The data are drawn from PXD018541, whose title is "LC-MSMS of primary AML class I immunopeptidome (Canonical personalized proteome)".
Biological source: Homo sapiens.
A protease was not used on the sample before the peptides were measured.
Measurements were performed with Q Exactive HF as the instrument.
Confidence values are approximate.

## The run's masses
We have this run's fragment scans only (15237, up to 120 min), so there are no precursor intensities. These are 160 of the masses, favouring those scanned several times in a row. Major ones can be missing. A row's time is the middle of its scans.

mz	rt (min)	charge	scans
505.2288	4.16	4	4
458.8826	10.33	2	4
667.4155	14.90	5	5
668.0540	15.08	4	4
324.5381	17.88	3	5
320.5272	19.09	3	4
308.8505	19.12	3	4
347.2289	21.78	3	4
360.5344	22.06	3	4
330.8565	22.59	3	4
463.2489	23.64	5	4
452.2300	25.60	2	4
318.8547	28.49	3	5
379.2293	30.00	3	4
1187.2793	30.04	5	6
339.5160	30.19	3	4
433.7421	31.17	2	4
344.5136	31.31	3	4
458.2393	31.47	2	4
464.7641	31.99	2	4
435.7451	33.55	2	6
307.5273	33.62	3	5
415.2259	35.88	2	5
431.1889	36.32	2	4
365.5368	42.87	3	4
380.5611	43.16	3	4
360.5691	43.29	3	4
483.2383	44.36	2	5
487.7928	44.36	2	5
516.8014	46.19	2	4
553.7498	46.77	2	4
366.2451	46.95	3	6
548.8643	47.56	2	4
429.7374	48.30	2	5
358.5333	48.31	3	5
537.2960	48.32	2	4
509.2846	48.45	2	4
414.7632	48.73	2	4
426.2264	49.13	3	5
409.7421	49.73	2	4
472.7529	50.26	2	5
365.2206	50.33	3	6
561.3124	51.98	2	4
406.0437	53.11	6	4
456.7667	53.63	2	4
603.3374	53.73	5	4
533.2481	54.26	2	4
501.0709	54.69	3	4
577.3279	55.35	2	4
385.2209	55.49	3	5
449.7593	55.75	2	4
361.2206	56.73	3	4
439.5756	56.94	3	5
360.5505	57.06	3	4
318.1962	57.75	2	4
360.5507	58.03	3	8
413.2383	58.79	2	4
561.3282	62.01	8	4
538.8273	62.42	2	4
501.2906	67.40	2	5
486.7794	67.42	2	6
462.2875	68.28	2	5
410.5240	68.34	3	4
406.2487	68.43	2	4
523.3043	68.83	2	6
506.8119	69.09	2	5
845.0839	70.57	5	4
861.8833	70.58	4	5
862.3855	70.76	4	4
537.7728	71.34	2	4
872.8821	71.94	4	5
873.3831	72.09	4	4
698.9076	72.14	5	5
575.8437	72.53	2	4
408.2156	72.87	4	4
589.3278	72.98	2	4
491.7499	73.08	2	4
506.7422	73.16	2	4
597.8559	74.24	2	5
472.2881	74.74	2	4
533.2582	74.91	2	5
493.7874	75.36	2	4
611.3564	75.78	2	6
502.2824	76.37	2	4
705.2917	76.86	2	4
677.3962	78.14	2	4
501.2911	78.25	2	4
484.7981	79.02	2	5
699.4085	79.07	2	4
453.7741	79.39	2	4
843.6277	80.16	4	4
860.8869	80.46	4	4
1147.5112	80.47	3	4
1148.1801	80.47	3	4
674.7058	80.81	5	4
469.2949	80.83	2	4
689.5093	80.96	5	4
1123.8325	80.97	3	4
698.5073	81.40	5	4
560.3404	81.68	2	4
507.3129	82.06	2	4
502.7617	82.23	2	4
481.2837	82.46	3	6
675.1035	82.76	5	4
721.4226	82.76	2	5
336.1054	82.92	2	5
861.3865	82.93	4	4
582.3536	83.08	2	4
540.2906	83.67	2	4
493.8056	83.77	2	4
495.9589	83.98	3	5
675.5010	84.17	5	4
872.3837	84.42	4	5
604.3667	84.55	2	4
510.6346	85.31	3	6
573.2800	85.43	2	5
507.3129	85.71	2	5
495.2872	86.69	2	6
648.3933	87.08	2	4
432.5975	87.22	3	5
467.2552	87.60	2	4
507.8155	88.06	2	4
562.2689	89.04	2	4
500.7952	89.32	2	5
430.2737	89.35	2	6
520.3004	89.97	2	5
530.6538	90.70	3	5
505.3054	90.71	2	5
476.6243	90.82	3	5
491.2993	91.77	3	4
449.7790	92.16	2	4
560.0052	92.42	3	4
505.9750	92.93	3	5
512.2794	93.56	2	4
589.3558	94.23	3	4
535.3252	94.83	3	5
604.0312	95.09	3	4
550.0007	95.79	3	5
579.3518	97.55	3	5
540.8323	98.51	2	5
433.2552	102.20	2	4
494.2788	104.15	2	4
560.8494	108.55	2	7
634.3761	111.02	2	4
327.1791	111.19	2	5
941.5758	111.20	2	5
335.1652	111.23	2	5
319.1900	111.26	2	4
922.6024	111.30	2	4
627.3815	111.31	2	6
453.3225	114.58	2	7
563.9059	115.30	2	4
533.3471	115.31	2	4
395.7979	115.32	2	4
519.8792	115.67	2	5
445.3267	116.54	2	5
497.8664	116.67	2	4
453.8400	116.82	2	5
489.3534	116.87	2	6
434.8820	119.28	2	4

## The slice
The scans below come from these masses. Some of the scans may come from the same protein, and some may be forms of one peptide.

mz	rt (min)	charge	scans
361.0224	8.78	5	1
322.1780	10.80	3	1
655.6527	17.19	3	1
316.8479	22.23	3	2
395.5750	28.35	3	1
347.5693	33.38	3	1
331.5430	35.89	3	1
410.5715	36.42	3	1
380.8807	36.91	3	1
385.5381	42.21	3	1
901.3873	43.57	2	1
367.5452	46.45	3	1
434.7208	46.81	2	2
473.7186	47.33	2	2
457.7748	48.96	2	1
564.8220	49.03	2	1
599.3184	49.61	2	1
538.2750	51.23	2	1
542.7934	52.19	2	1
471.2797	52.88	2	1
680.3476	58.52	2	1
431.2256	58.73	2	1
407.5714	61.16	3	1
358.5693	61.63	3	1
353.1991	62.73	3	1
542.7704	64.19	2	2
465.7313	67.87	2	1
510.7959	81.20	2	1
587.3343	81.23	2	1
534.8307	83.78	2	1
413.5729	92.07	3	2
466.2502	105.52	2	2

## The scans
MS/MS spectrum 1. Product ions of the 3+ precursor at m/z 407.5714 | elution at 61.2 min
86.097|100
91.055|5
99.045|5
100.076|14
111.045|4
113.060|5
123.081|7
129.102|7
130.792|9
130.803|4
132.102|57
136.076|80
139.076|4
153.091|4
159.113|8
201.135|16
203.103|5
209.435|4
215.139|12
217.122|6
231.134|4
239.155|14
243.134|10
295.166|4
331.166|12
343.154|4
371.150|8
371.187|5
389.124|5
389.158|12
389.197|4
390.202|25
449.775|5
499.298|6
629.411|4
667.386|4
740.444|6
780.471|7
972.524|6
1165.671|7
Peak annotations:
imm. L/I 86.097
y1 132.102
imm. Y 136.076
b2-NH3 239.155
y2 295.166
b4 499.298
b6 740.444
Likeliest peptide: RVKDIQSVYL
Confidence in the match: highly likely

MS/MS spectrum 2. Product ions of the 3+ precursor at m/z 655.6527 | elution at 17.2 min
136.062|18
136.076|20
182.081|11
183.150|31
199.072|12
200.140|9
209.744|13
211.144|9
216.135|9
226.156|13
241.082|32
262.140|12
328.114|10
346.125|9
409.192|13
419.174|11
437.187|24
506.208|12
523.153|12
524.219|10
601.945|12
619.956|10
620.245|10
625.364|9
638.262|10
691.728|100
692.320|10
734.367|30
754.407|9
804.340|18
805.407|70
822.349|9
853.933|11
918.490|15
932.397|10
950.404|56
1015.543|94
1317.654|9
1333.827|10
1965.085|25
Peak annotations:
int. PL-CO 183.150
int. PL 211.144
int. SK 216.135
b2-H2O 241.082
y2 262.140
b3-H2O 328.114
b3 346.125
int. PLASKQ 625.364
y6 734.367
b8-H2O 804.340
y7 805.407
b8 822.349
y16++ 853.933
y8 918.490
b9-H2O 932.397
b9 950.404
y9 1015.543
Likeliest peptide: [Acetyl]-SESSSKSSQPLASKQEKD
Confidence in the match: almost certain

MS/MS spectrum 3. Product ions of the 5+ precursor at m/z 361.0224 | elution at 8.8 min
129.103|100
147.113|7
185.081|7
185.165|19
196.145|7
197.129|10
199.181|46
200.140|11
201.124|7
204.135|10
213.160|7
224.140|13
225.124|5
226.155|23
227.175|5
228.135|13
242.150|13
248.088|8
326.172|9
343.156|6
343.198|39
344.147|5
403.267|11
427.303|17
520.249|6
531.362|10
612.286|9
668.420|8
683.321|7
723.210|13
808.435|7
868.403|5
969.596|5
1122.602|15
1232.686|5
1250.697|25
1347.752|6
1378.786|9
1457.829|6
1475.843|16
Peak annotations:
y1-H2O 129.103
y1 147.113
a2 185.165
y2 204.135
b2 213.160
y4 403.267
y5 531.362
y6 668.420
y10 1122.602
y11-H2O 1232.686
y11 1250.697
y12 1378.786
y13-H2O 1457.829
y13 1475.843
Likeliest peptide: VLLPKKTESHHKAKGK
Confidence in the match: almost certain

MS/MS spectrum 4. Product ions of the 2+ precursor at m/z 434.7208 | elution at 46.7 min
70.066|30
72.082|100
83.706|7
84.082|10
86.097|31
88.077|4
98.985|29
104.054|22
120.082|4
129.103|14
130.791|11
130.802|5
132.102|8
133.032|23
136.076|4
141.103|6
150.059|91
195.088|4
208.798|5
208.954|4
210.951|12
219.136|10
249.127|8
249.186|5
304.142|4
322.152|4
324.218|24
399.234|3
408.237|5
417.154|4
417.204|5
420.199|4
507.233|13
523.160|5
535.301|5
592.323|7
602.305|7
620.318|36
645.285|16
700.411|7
Peak annotations:
imm. P 70.066
imm. V 72.082
imm. L/I 86.097
imm. M 104.054
y1 150.059
int. HG 195.088
y2 249.127
b3-H2O 304.142
b3 322.152
int. PHGGA 420.199
b6 507.233
a7 592.323
b7-H2O 602.305
b7 620.318
Likeliest peptide: SPHGGALVM
Confidence in the match: almost certain

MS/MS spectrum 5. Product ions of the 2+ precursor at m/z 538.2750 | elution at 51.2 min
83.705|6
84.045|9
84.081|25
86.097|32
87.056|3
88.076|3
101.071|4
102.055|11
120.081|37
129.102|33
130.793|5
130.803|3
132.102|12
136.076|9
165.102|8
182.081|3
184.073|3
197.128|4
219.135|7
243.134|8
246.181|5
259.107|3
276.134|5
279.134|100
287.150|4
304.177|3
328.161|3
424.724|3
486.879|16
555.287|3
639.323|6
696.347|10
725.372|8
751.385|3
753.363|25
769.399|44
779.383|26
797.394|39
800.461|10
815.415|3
Peak annotations:
imm. E-H2O 84.045
imm. K-NH3 84.081
imm. L/I 86.097
imm. N 87.056
imm. Q 101.071
imm. E 102.055
y1 132.102
y2-H2O 243.134
b7-H2O 797.394
b7 815.415
Likeliest peptide: KQIMENAEI
Confidence in the match: highly likely

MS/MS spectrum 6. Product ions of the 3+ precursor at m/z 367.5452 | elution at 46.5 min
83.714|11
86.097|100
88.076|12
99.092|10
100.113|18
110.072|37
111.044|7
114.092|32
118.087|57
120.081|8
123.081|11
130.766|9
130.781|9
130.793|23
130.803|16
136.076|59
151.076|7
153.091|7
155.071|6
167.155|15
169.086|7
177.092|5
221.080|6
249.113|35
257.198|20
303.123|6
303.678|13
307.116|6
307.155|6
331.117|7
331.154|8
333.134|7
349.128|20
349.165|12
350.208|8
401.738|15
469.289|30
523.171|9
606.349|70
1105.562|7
Peak annotations:
imm. L/I 86.097
imm. H 110.072
y1 118.087
imm. Y 136.076
b5++ 303.678
b7-H2O++ 401.738
b4 469.289
b5 606.349
Likeliest peptide: RLAQHITYV
Confidence in the match: highly likely

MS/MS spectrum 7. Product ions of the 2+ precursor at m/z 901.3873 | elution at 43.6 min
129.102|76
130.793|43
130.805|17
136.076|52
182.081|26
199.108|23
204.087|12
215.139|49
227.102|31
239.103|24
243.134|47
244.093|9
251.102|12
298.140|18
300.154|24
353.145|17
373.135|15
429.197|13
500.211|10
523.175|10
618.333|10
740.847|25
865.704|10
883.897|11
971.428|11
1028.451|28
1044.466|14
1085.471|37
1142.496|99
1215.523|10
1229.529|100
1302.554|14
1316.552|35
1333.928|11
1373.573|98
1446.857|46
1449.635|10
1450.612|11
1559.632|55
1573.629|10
Peak annotations:
imm. Y 136.076
y1 182.081
a2 215.139
y2 239.103
b2 243.134
int. GEG 244.093
b3 300.154
y4 353.145
int. EGEG 373.135
b4 429.197
y5 500.211
y11 971.428
y12 1028.451
b12 1044.466
y13 1085.471
y14 1142.496
b15 1215.523
y15 1229.529
b16 1302.554
y16 1316.552
y17 1373.573
b17 1449.635
y19 1559.632
Likeliest peptide: LEGEGSSGGGGRGGGSFGGGY
Confidence in the match: almost certain

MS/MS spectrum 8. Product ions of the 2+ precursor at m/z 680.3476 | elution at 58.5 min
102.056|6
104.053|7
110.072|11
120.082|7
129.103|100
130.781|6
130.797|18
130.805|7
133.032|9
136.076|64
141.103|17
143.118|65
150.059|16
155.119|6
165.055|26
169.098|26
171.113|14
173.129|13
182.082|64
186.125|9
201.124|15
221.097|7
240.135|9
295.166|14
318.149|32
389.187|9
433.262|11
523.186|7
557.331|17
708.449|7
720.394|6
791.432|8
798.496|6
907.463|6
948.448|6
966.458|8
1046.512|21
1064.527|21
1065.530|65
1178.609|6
Peak annotations: -
Likeliest peptide: unassigned

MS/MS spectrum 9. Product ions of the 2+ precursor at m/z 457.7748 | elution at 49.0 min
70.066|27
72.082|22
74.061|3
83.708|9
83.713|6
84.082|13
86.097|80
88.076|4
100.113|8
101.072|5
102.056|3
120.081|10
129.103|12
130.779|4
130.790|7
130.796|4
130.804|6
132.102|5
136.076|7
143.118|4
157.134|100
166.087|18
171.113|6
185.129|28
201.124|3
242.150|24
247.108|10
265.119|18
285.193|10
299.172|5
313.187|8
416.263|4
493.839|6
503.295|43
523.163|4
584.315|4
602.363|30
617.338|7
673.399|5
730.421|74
Peak annotations:
imm. V 72.082
imm. L/I 86.097
imm. Q 101.072
y1 132.102
int. LG-CO 143.118
a2 157.134
int. LG 171.113
b2 185.129
b3 242.150
a4 285.193
b4 313.187
y3 416.263
y4 503.295
y5 602.363
y6 673.399
y7 730.421
Likeliest peptide: ALGAVSQRI
Confidence in the match: almost certain

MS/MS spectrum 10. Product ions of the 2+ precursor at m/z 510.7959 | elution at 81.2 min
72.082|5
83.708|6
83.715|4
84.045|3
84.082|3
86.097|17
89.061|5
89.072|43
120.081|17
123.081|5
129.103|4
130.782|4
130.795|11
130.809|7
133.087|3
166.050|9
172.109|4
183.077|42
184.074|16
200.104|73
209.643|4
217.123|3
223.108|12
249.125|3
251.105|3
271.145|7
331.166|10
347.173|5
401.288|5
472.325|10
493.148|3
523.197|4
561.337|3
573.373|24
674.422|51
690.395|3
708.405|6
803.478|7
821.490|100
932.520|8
Peak annotations:
imm. Q-NH3 84.045
imm. L/I 86.097
imm. F 120.081
a2 172.109
b2-NH3 183.077
b2 200.104
int. FT 249.125
b3 347.173
y3 401.288
y4 472.325
y5 573.373
y6 674.422
y7-H2O 803.478
y7 821.490
y8-NH3 932.520
Likeliest peptide: AQFTTALRL
Confidence in the match: almost certain

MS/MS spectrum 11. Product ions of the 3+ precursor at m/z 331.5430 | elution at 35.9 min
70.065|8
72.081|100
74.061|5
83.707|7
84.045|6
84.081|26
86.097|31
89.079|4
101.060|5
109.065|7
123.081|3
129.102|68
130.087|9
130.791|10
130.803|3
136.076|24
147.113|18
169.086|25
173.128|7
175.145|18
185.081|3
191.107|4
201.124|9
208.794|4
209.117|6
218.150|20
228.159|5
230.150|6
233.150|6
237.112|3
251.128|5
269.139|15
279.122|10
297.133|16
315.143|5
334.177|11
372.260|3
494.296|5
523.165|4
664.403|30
Peak annotations:
imm. V 72.081
y1++ 74.061
imm. K-NH3 84.081
imm. L/I 86.097
y1-H2O 129.102
y1-NH3 130.087
imm. Y 136.076
y1 147.113
a2 173.128
b2 201.124
y2 218.150
int. TK 230.150
int. GLY 334.177
y4 494.296
y6 664.403
Likeliest peptide: VTKGLYIAK
Confidence in the match: almost certain

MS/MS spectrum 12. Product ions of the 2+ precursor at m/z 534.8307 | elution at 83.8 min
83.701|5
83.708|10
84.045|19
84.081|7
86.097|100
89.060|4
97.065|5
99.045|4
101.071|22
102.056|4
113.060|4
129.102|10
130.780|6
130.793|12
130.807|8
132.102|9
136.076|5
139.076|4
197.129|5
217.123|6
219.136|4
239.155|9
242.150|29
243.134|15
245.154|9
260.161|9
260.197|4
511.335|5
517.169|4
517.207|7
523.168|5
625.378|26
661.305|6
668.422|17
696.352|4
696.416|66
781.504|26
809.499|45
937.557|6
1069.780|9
Peak annotations:
imm. Q-NH3 84.045
imm. L/I 86.097
imm. Q 101.071
y1 132.102
y2-H2O 242.150
y2-NH3 243.134
y2 260.161
b4 511.335
b5 625.378
a6 668.422
b6 696.416
a7 781.504
b7 809.499
b8 937.557
Likeliest peptide: RQLINALQI
Confidence in the match: highly likely
Other possibilities: RVLQQALQL, less likely

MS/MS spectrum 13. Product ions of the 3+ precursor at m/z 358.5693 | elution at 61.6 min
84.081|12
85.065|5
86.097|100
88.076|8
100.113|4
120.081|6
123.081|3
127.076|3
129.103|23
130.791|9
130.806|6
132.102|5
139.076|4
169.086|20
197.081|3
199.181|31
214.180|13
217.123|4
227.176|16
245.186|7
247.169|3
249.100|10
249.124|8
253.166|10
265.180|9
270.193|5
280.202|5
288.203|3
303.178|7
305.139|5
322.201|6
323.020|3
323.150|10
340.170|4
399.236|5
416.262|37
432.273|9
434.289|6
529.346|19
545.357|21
Peak annotations:
imm. K-NH3 84.081
imm. L/I 86.097
imm. F 120.081
y1 132.102
b2-NH3 253.166
y4++ 265.180
b2 270.193
y2 288.203
y3-NH3 399.236
y3 416.262
int. RFK 432.273
y4 529.346
b4 545.357
Likeliest peptide: IRFKIQRL
Confidence in the match: almost certain

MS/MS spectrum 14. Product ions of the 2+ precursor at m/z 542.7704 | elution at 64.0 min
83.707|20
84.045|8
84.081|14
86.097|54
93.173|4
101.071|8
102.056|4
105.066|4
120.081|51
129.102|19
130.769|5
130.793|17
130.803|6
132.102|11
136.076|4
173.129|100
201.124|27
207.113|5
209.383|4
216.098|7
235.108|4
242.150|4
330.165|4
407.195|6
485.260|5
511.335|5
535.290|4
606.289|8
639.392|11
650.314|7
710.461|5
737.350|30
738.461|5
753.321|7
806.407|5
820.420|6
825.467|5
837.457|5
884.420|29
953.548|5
Peak annotations:
imm. Q-NH3 84.045
imm. K-NH3 84.081
imm. L/I 86.097
imm. Q 101.071
imm. F 120.081
y1 132.102
a2 173.129
b2 201.124
int. FS-CO 207.113
int. FS 235.108
y3 407.195
y4 535.290
y5 650.314
y6 737.350
b7 806.407
y7-CH4SO 820.420
y7 884.420
Likeliest peptide: SLFSDKQM[Oxidation]I
Confidence in the match: almost certain

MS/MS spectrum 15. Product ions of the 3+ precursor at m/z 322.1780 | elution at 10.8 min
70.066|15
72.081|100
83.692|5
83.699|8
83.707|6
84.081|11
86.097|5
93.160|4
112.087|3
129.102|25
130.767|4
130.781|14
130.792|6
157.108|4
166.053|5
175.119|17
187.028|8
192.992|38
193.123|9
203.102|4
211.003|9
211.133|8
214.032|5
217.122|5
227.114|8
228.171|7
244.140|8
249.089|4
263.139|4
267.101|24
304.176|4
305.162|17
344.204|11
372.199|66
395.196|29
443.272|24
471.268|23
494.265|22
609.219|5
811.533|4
Peak annotations:
imm. V 72.081
imm. K-NH3 84.081
imm. R-NH3 112.087
y1 166.053
y2-CH4SO 203.102
b2-NH3 227.114
int. VK 228.171
b2 244.140
y2-H2O 249.089
y2 267.101
a4 344.204
b4 372.199
y3 395.196
a5 443.272
b5 471.268
y4 494.265
Likeliest peptide: SRAGVVKTM[Oxidation]
Confidence in the match: highly likely

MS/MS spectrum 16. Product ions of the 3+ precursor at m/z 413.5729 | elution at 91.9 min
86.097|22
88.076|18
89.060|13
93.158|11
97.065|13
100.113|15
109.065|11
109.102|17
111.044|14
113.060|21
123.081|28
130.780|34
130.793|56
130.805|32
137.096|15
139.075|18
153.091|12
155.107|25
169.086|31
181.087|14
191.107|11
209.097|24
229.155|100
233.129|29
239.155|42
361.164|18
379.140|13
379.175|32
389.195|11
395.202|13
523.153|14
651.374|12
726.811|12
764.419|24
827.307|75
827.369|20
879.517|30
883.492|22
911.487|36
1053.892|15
Peak annotations: -
Likeliest peptide: no peptide assigned

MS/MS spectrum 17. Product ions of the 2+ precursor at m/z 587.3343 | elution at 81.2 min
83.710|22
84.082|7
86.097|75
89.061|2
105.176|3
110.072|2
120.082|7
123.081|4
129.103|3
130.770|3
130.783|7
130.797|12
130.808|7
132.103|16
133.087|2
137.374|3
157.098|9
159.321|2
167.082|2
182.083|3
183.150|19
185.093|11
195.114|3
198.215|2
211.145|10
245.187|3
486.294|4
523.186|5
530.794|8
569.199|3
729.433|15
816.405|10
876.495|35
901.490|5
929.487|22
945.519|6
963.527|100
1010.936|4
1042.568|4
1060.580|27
Peak annotations:
imm. L/I 86.097
y1 132.103
a2 183.150
b2 211.145
y2 245.187
y6-H2O 729.433
b7 816.405
a8 901.490
b8 929.487
y8-H2O 945.519
y8 963.527
b9 1042.568
y9 1060.580
Likeliest peptide: LPICM[Oxidation]LELLL
Confidence in the match: highly likely

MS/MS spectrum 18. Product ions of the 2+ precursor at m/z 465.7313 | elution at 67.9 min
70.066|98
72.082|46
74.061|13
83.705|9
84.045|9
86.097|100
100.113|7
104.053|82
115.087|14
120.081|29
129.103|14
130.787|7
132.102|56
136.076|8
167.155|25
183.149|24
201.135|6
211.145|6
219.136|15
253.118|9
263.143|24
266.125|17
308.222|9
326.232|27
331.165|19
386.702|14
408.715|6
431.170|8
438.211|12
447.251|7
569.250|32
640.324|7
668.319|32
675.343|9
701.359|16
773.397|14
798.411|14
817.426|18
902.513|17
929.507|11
Peak annotations:
imm. V 72.082
imm. T 74.061
imm. Q-NH3 84.045
imm. L/I 86.097
imm. M 104.053
y1 132.102
y2 263.143
b2 266.125
b4 438.211
b5 569.250
a6 640.324
b6 668.319
Likeliest peptide: HQTAMVMI
Confidence in the match: almost certain

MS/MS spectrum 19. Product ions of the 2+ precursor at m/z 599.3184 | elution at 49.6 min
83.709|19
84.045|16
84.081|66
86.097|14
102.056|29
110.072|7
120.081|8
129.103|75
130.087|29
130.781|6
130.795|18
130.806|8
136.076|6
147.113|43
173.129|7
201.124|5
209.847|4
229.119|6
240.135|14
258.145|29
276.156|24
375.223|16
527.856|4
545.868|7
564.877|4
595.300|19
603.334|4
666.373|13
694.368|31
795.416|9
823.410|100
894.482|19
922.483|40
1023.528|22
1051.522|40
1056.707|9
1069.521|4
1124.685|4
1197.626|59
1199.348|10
Peak annotations:
imm. E-H2O 84.045
imm. K-NH3 84.081
imm. E 102.056
imm. F 120.081
y1-H2O 129.103
y1-NH3 130.087
imm. Y 136.076
y1 147.113
int. VE-CO 201.124
int. VE 229.119
y2-H2O 258.145
y2 276.156
y3 375.223
b4 595.300
y5 603.334
a5 666.373
b5 694.368
a6 795.416
b6 823.410
a7 894.482
b7 922.483
a8 1023.528
b8 1051.522
p 1197.626
Likeliest peptide: RYFQVEVEK
Confidence in the match: almost certain

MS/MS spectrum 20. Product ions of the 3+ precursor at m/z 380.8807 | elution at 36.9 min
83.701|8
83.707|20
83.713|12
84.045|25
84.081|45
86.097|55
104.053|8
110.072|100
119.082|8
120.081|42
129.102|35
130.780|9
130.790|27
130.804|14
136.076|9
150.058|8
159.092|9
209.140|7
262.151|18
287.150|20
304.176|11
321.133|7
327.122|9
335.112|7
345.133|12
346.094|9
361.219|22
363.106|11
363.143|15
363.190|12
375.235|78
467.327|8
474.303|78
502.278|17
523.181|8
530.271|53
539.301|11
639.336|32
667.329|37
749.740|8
Peak annotations:
imm. E-H2O 84.045
imm. L/I 86.097
imm. H 110.072
imm. F 120.081
b2-NH3 287.150
b2 304.176
y3 375.235
y4 474.303
a4 502.278
b4 530.271
a5 639.336
b5 667.329
Likeliest peptide: FRPEHVSRL
Confidence in the match: highly likely

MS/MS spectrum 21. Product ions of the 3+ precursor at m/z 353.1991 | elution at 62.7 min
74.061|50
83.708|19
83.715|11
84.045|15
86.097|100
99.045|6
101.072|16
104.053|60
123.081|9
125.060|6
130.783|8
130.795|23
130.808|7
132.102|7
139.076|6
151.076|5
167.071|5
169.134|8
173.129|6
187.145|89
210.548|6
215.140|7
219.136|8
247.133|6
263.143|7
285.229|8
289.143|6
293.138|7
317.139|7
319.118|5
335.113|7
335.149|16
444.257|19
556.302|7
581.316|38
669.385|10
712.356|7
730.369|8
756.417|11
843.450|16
Peak annotations:
a1 74.061
imm. L/I 86.097
imm. M 104.053
y1 132.102
a2 187.145
b2 215.140
y2 263.143
int. SSIR 444.257
y4 556.302
y5 669.385
y6 756.417
y7 843.450
Likeliest peptide: TLSSIRHMI
Confidence in the match: almost certain

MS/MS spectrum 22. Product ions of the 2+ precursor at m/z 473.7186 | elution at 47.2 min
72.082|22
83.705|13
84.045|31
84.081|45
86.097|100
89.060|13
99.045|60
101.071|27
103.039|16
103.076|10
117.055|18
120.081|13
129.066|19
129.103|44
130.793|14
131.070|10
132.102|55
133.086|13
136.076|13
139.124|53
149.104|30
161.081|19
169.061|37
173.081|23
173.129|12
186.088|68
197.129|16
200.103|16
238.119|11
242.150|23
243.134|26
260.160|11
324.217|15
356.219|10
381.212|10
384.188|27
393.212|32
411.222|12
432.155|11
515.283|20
Peak annotations:
imm. Q-NH3 84.045
imm. L/I 86.097
imm. Q 101.071
y1 132.102
b2-NH3 169.061
b2 186.088
y2-H2O 242.150
y2-NH3 243.134
y2 260.160
int. PSAQ 384.188
b4 432.155
y5 515.283
Likeliest peptide: GQMDPSAQI
Confidence in the match: almost certain

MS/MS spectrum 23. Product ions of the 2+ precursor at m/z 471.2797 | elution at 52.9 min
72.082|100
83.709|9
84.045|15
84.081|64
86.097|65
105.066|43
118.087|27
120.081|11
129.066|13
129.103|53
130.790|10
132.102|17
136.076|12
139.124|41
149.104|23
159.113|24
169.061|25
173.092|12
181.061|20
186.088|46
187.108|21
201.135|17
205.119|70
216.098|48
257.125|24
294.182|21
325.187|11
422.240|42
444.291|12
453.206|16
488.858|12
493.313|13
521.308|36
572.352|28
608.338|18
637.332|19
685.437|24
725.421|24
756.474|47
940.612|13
Peak annotations:
imm. V 72.082
imm. Q-NH3 84.045
imm. L/I 86.097
y1 132.102
b2-NH3 169.061
b2 186.088
b3 257.125
y4 444.291
y5 572.352
y6 685.437
y7 756.474
Likeliest peptide: GQALQRVGI
Confidence in the match: almost certain

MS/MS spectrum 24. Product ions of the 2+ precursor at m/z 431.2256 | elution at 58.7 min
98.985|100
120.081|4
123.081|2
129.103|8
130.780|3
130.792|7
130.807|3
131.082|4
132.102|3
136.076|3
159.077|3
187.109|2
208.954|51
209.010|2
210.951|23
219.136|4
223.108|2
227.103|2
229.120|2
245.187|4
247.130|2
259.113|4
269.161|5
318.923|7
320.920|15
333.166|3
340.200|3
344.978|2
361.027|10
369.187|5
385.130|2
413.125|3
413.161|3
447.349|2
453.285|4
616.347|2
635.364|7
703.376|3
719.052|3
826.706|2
Peak annotations:
a2 131.082
y1 132.102
imm. Y 136.076
b2 159.077
y2 269.161
y3 340.200
y4 453.285
y5 616.347
y6 703.376
Likeliest peptide: ASSYIAHL
Confidence in the match: highly likely

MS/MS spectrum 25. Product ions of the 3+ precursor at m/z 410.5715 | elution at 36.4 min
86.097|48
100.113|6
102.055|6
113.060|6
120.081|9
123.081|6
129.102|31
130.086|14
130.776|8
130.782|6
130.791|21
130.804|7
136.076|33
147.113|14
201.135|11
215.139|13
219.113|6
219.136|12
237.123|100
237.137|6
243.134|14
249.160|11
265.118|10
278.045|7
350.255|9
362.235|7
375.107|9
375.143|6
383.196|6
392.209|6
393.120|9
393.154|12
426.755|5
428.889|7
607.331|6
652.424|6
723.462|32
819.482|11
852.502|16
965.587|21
Peak annotations:
imm. L/I 86.097
imm. E 102.055
y1-H2O 129.102
y1-NH3 130.086
imm. Y 136.076
y1 147.113
int. LE-CO 215.139
a2 237.123
int. LE 243.134
b2 265.118
y6++ 362.235
y7++ 426.755
y5 652.424
y6 723.462
y7 852.502
y8 965.587
Likeliest peptide: TYLEAHRIVK
Confidence in the match: almost certain

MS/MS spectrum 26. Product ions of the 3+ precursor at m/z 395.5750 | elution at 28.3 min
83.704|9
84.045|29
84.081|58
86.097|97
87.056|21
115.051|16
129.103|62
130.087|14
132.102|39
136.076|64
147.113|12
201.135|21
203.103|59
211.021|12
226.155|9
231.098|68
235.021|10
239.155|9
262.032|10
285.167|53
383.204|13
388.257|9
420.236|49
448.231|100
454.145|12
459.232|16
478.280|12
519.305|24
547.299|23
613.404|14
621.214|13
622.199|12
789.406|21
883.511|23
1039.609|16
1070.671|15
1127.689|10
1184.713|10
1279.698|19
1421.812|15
Peak annotations:
imm. Q-NH3 84.045
imm. K-NH3 84.081
imm. L/I 86.097
a2 87.056
b2 115.051
y1-H2O 129.103
y1-NH3 130.087
y1 147.113
y3 388.257
b5 459.232
y5 613.404
y9 1070.671
y10 1127.689
p 1184.713
Likeliest peptide: GGSTRIPKIQK
Confidence in the match: almost certain

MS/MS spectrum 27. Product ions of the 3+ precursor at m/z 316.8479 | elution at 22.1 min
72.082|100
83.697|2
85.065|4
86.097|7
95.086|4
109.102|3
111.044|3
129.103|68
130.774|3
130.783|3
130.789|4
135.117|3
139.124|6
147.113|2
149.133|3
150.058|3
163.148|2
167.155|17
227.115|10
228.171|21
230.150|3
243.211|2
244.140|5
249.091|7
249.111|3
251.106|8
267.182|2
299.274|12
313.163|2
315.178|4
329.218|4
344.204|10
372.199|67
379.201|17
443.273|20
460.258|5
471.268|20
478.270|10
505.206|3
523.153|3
Against scan 15, the neutral mass is about 15.99 Da lighter. Recurring here: scan 15's b2, b4 and b5. Shifted by that mass: that scan's y1 to 150.058, y2 to 251.106, y3 to 379.201, y4 to 478.270.
Peak annotations:
imm. V 72.082
y1 150.058
b2-NH3 227.115
int. VK 228.171
int. KT 230.150
b2 244.140
y2 251.106
b3 315.178
int. VKT 329.218
a4 344.204
b4 372.199
y3 379.201
a5 443.273
y4-H2O 460.258
b5 471.268
y4 478.270
Likeliest peptide: SRAGVVKTM
Confidence in the match: almost certain

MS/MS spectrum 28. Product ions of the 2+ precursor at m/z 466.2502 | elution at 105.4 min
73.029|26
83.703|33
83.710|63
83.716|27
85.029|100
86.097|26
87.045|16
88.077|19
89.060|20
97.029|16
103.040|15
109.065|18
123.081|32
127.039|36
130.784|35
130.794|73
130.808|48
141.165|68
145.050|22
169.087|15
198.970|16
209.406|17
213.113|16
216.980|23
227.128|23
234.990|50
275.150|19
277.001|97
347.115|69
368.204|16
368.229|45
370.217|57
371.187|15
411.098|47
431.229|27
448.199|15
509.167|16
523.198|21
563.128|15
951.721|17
Peak annotations: -
Likeliest peptide: no reliable match

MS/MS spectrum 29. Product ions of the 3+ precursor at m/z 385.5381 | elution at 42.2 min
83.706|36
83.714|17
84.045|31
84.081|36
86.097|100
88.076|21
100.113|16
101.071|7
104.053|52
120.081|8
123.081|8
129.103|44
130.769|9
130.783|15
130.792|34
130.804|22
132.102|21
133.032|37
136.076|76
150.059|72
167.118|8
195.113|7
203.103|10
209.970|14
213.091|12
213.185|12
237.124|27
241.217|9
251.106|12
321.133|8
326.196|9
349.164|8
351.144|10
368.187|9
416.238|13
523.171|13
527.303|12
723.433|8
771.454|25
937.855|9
Peak annotations:
imm. Q-NH3 84.045
imm. K-NH3 84.081
imm. L/I 86.097
imm. Q 101.071
imm. M 104.053
imm. Y 136.076
y1 150.059
y2 251.106
b4 527.303
b6-H2O 723.433
Likeliest peptide: RQNKLTYTM
Confidence in the match: highly likely

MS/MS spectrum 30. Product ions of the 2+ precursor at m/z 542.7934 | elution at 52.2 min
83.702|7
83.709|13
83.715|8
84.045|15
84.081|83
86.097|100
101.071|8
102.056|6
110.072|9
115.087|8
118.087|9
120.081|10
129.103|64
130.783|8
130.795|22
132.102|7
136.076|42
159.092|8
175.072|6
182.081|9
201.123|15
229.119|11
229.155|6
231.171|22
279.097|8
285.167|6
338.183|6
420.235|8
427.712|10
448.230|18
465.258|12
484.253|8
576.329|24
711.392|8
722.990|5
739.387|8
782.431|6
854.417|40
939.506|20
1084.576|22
Peak annotations:
imm. Q-NH3 84.045
imm. K-NH3 84.081
imm. L/I 86.097
imm. Q 101.071
y1 118.087
imm. Y 136.076
int. DL-CO 201.123
int. DL 229.119
y2 231.171
int. YD 279.097
b2 285.167
a3 420.235
b6++ 427.712
b3 448.230
b7++ 484.253
b4 576.329
a5 711.392
b5 739.387
b6 854.417
p 1084.576
Likeliest peptide: RQYKYDLV
Confidence in the match: almost certain

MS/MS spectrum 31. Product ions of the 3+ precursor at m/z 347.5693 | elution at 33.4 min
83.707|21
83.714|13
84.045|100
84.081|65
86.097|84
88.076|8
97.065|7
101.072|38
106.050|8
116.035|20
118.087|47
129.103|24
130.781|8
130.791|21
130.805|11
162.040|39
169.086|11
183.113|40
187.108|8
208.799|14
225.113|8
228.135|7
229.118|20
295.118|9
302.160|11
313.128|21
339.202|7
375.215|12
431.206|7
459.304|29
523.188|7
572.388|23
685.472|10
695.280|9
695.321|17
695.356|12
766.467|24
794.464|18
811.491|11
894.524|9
Peak annotations:
imm. Q-NH3 84.045
imm. K-NH3 84.081
imm. L/I 86.097
imm. Q 101.072
y1 118.087
b3-NH3 339.202
y4 459.304
y5 572.388
y6 685.472
Likeliest peptide: KQVLLGRKV
Confidence in the match: almost certain

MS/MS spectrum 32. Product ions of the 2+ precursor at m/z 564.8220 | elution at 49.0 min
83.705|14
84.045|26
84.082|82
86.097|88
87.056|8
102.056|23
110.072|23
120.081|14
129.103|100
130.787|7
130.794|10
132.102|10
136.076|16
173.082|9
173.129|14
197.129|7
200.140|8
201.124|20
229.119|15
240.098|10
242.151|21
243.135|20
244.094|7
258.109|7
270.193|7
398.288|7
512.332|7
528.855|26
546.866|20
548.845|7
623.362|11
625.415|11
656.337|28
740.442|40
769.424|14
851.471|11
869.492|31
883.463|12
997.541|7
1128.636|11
Peak annotations:
imm. E-H2O 84.045
imm. K-NH3 84.082
imm. L/I 86.097
imm. N 87.056
imm. E 102.056
y1 132.102
y2-H2O 242.151
y2-NH3 243.135
b2 270.193
b3 398.288
b4 512.332
b5 625.415
b6 740.442
b7-H2O 851.471
b7 869.492
b8 997.541
p 1128.636
Likeliest peptide: RLKNLDEQL
Confidence in the match: almost certain

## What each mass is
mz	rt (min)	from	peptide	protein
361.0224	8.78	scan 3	VLLPKKTESHHKAKGK	H2AC18 (or a close relative)
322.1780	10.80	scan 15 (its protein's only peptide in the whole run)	SRAGVVKTM[Oxidation]	FOS (rests on one peptide)
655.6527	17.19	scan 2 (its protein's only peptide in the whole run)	[Acetyl]-SESSSKSSQPLASKQEKD	HMGA1 (rests on one peptide)
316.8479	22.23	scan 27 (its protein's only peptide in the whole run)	SRAGVVKTM	FOS (rests on one peptide)
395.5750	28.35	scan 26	GGSTRIPKIQK	HSPA8 (or a close relative)
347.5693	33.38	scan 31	KQVLLGRKV	RPL13A
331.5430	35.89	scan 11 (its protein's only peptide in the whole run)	VTKGLYIAK	SPART (rests on one peptide)
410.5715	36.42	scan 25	TYLEAHRIVK	MCM7
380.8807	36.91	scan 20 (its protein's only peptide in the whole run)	FRPEHVSRL	NLRC5 (rests on one peptide)
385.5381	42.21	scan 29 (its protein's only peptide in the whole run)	RQNKLTYTM	SNRNP40 (rests on one peptide)
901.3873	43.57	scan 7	LEGEGSSGGGGRGGGSFGGGY	KRT10 (or a close relative), a contaminant
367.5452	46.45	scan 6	RLAQHITYV	MCM7
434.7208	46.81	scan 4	SPHGGALVM	INTS1
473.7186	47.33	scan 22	GQMDPSAQI	INTS1
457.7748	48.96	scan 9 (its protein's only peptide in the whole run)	ALGAVSQRI	PIMREG (rests on one peptide)
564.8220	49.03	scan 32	RLKNLDEQL	CNOT1
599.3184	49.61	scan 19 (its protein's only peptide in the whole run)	RYFQVEVEK	FAM111A (rests on one peptide)
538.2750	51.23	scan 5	KQIMENAEI	TOP2A (or a close relative)
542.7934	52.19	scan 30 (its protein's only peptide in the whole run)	RQYKYDLV	GPAA1 (rests on one peptide)
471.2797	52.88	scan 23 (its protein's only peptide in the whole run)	GQALQRVGI	TPSB2 (or a close relative) (rests on one peptide)
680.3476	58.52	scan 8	not assigned	-
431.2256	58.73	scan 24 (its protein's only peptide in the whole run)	ASSYIAHL	TCF15 (or a close relative) (rests on one peptide)
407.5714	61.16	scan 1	RVKDIQSVYL	DCLRE1C
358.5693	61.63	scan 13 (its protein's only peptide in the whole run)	IRFKIQRL	FBXO46 (rests on one peptide)
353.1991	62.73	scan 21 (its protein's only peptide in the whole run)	TLSSIRHMI	RPL28 (rests on one peptide)
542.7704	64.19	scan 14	SLFSDKQM[Oxidation]I	MCM4
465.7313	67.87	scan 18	HQTAMVMI	CUL3
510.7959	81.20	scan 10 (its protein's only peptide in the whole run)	AQFTTALRL	MAU2 (rests on one peptide)
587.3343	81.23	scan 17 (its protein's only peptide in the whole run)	LPICM[Oxidation]LELLL	ADM5 (rests on one peptide)
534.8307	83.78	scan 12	RQLINALQI	COL6A3
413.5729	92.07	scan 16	not assigned	-
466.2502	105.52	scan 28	not assigned	-

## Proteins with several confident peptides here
- Scans 4 and 22: 2 peptides of Integrator complex subunit 1 (INTS1, Q8N201). These scans cover residues 1415-1423 and 2169-2177 of its 2190 residues.
- Scans 6 and 25: 2 peptides of DNA replication licensing factor MCM7 (MCM7, P33993). These scans cover residues 296-305 and 532-540 of its 719 residues.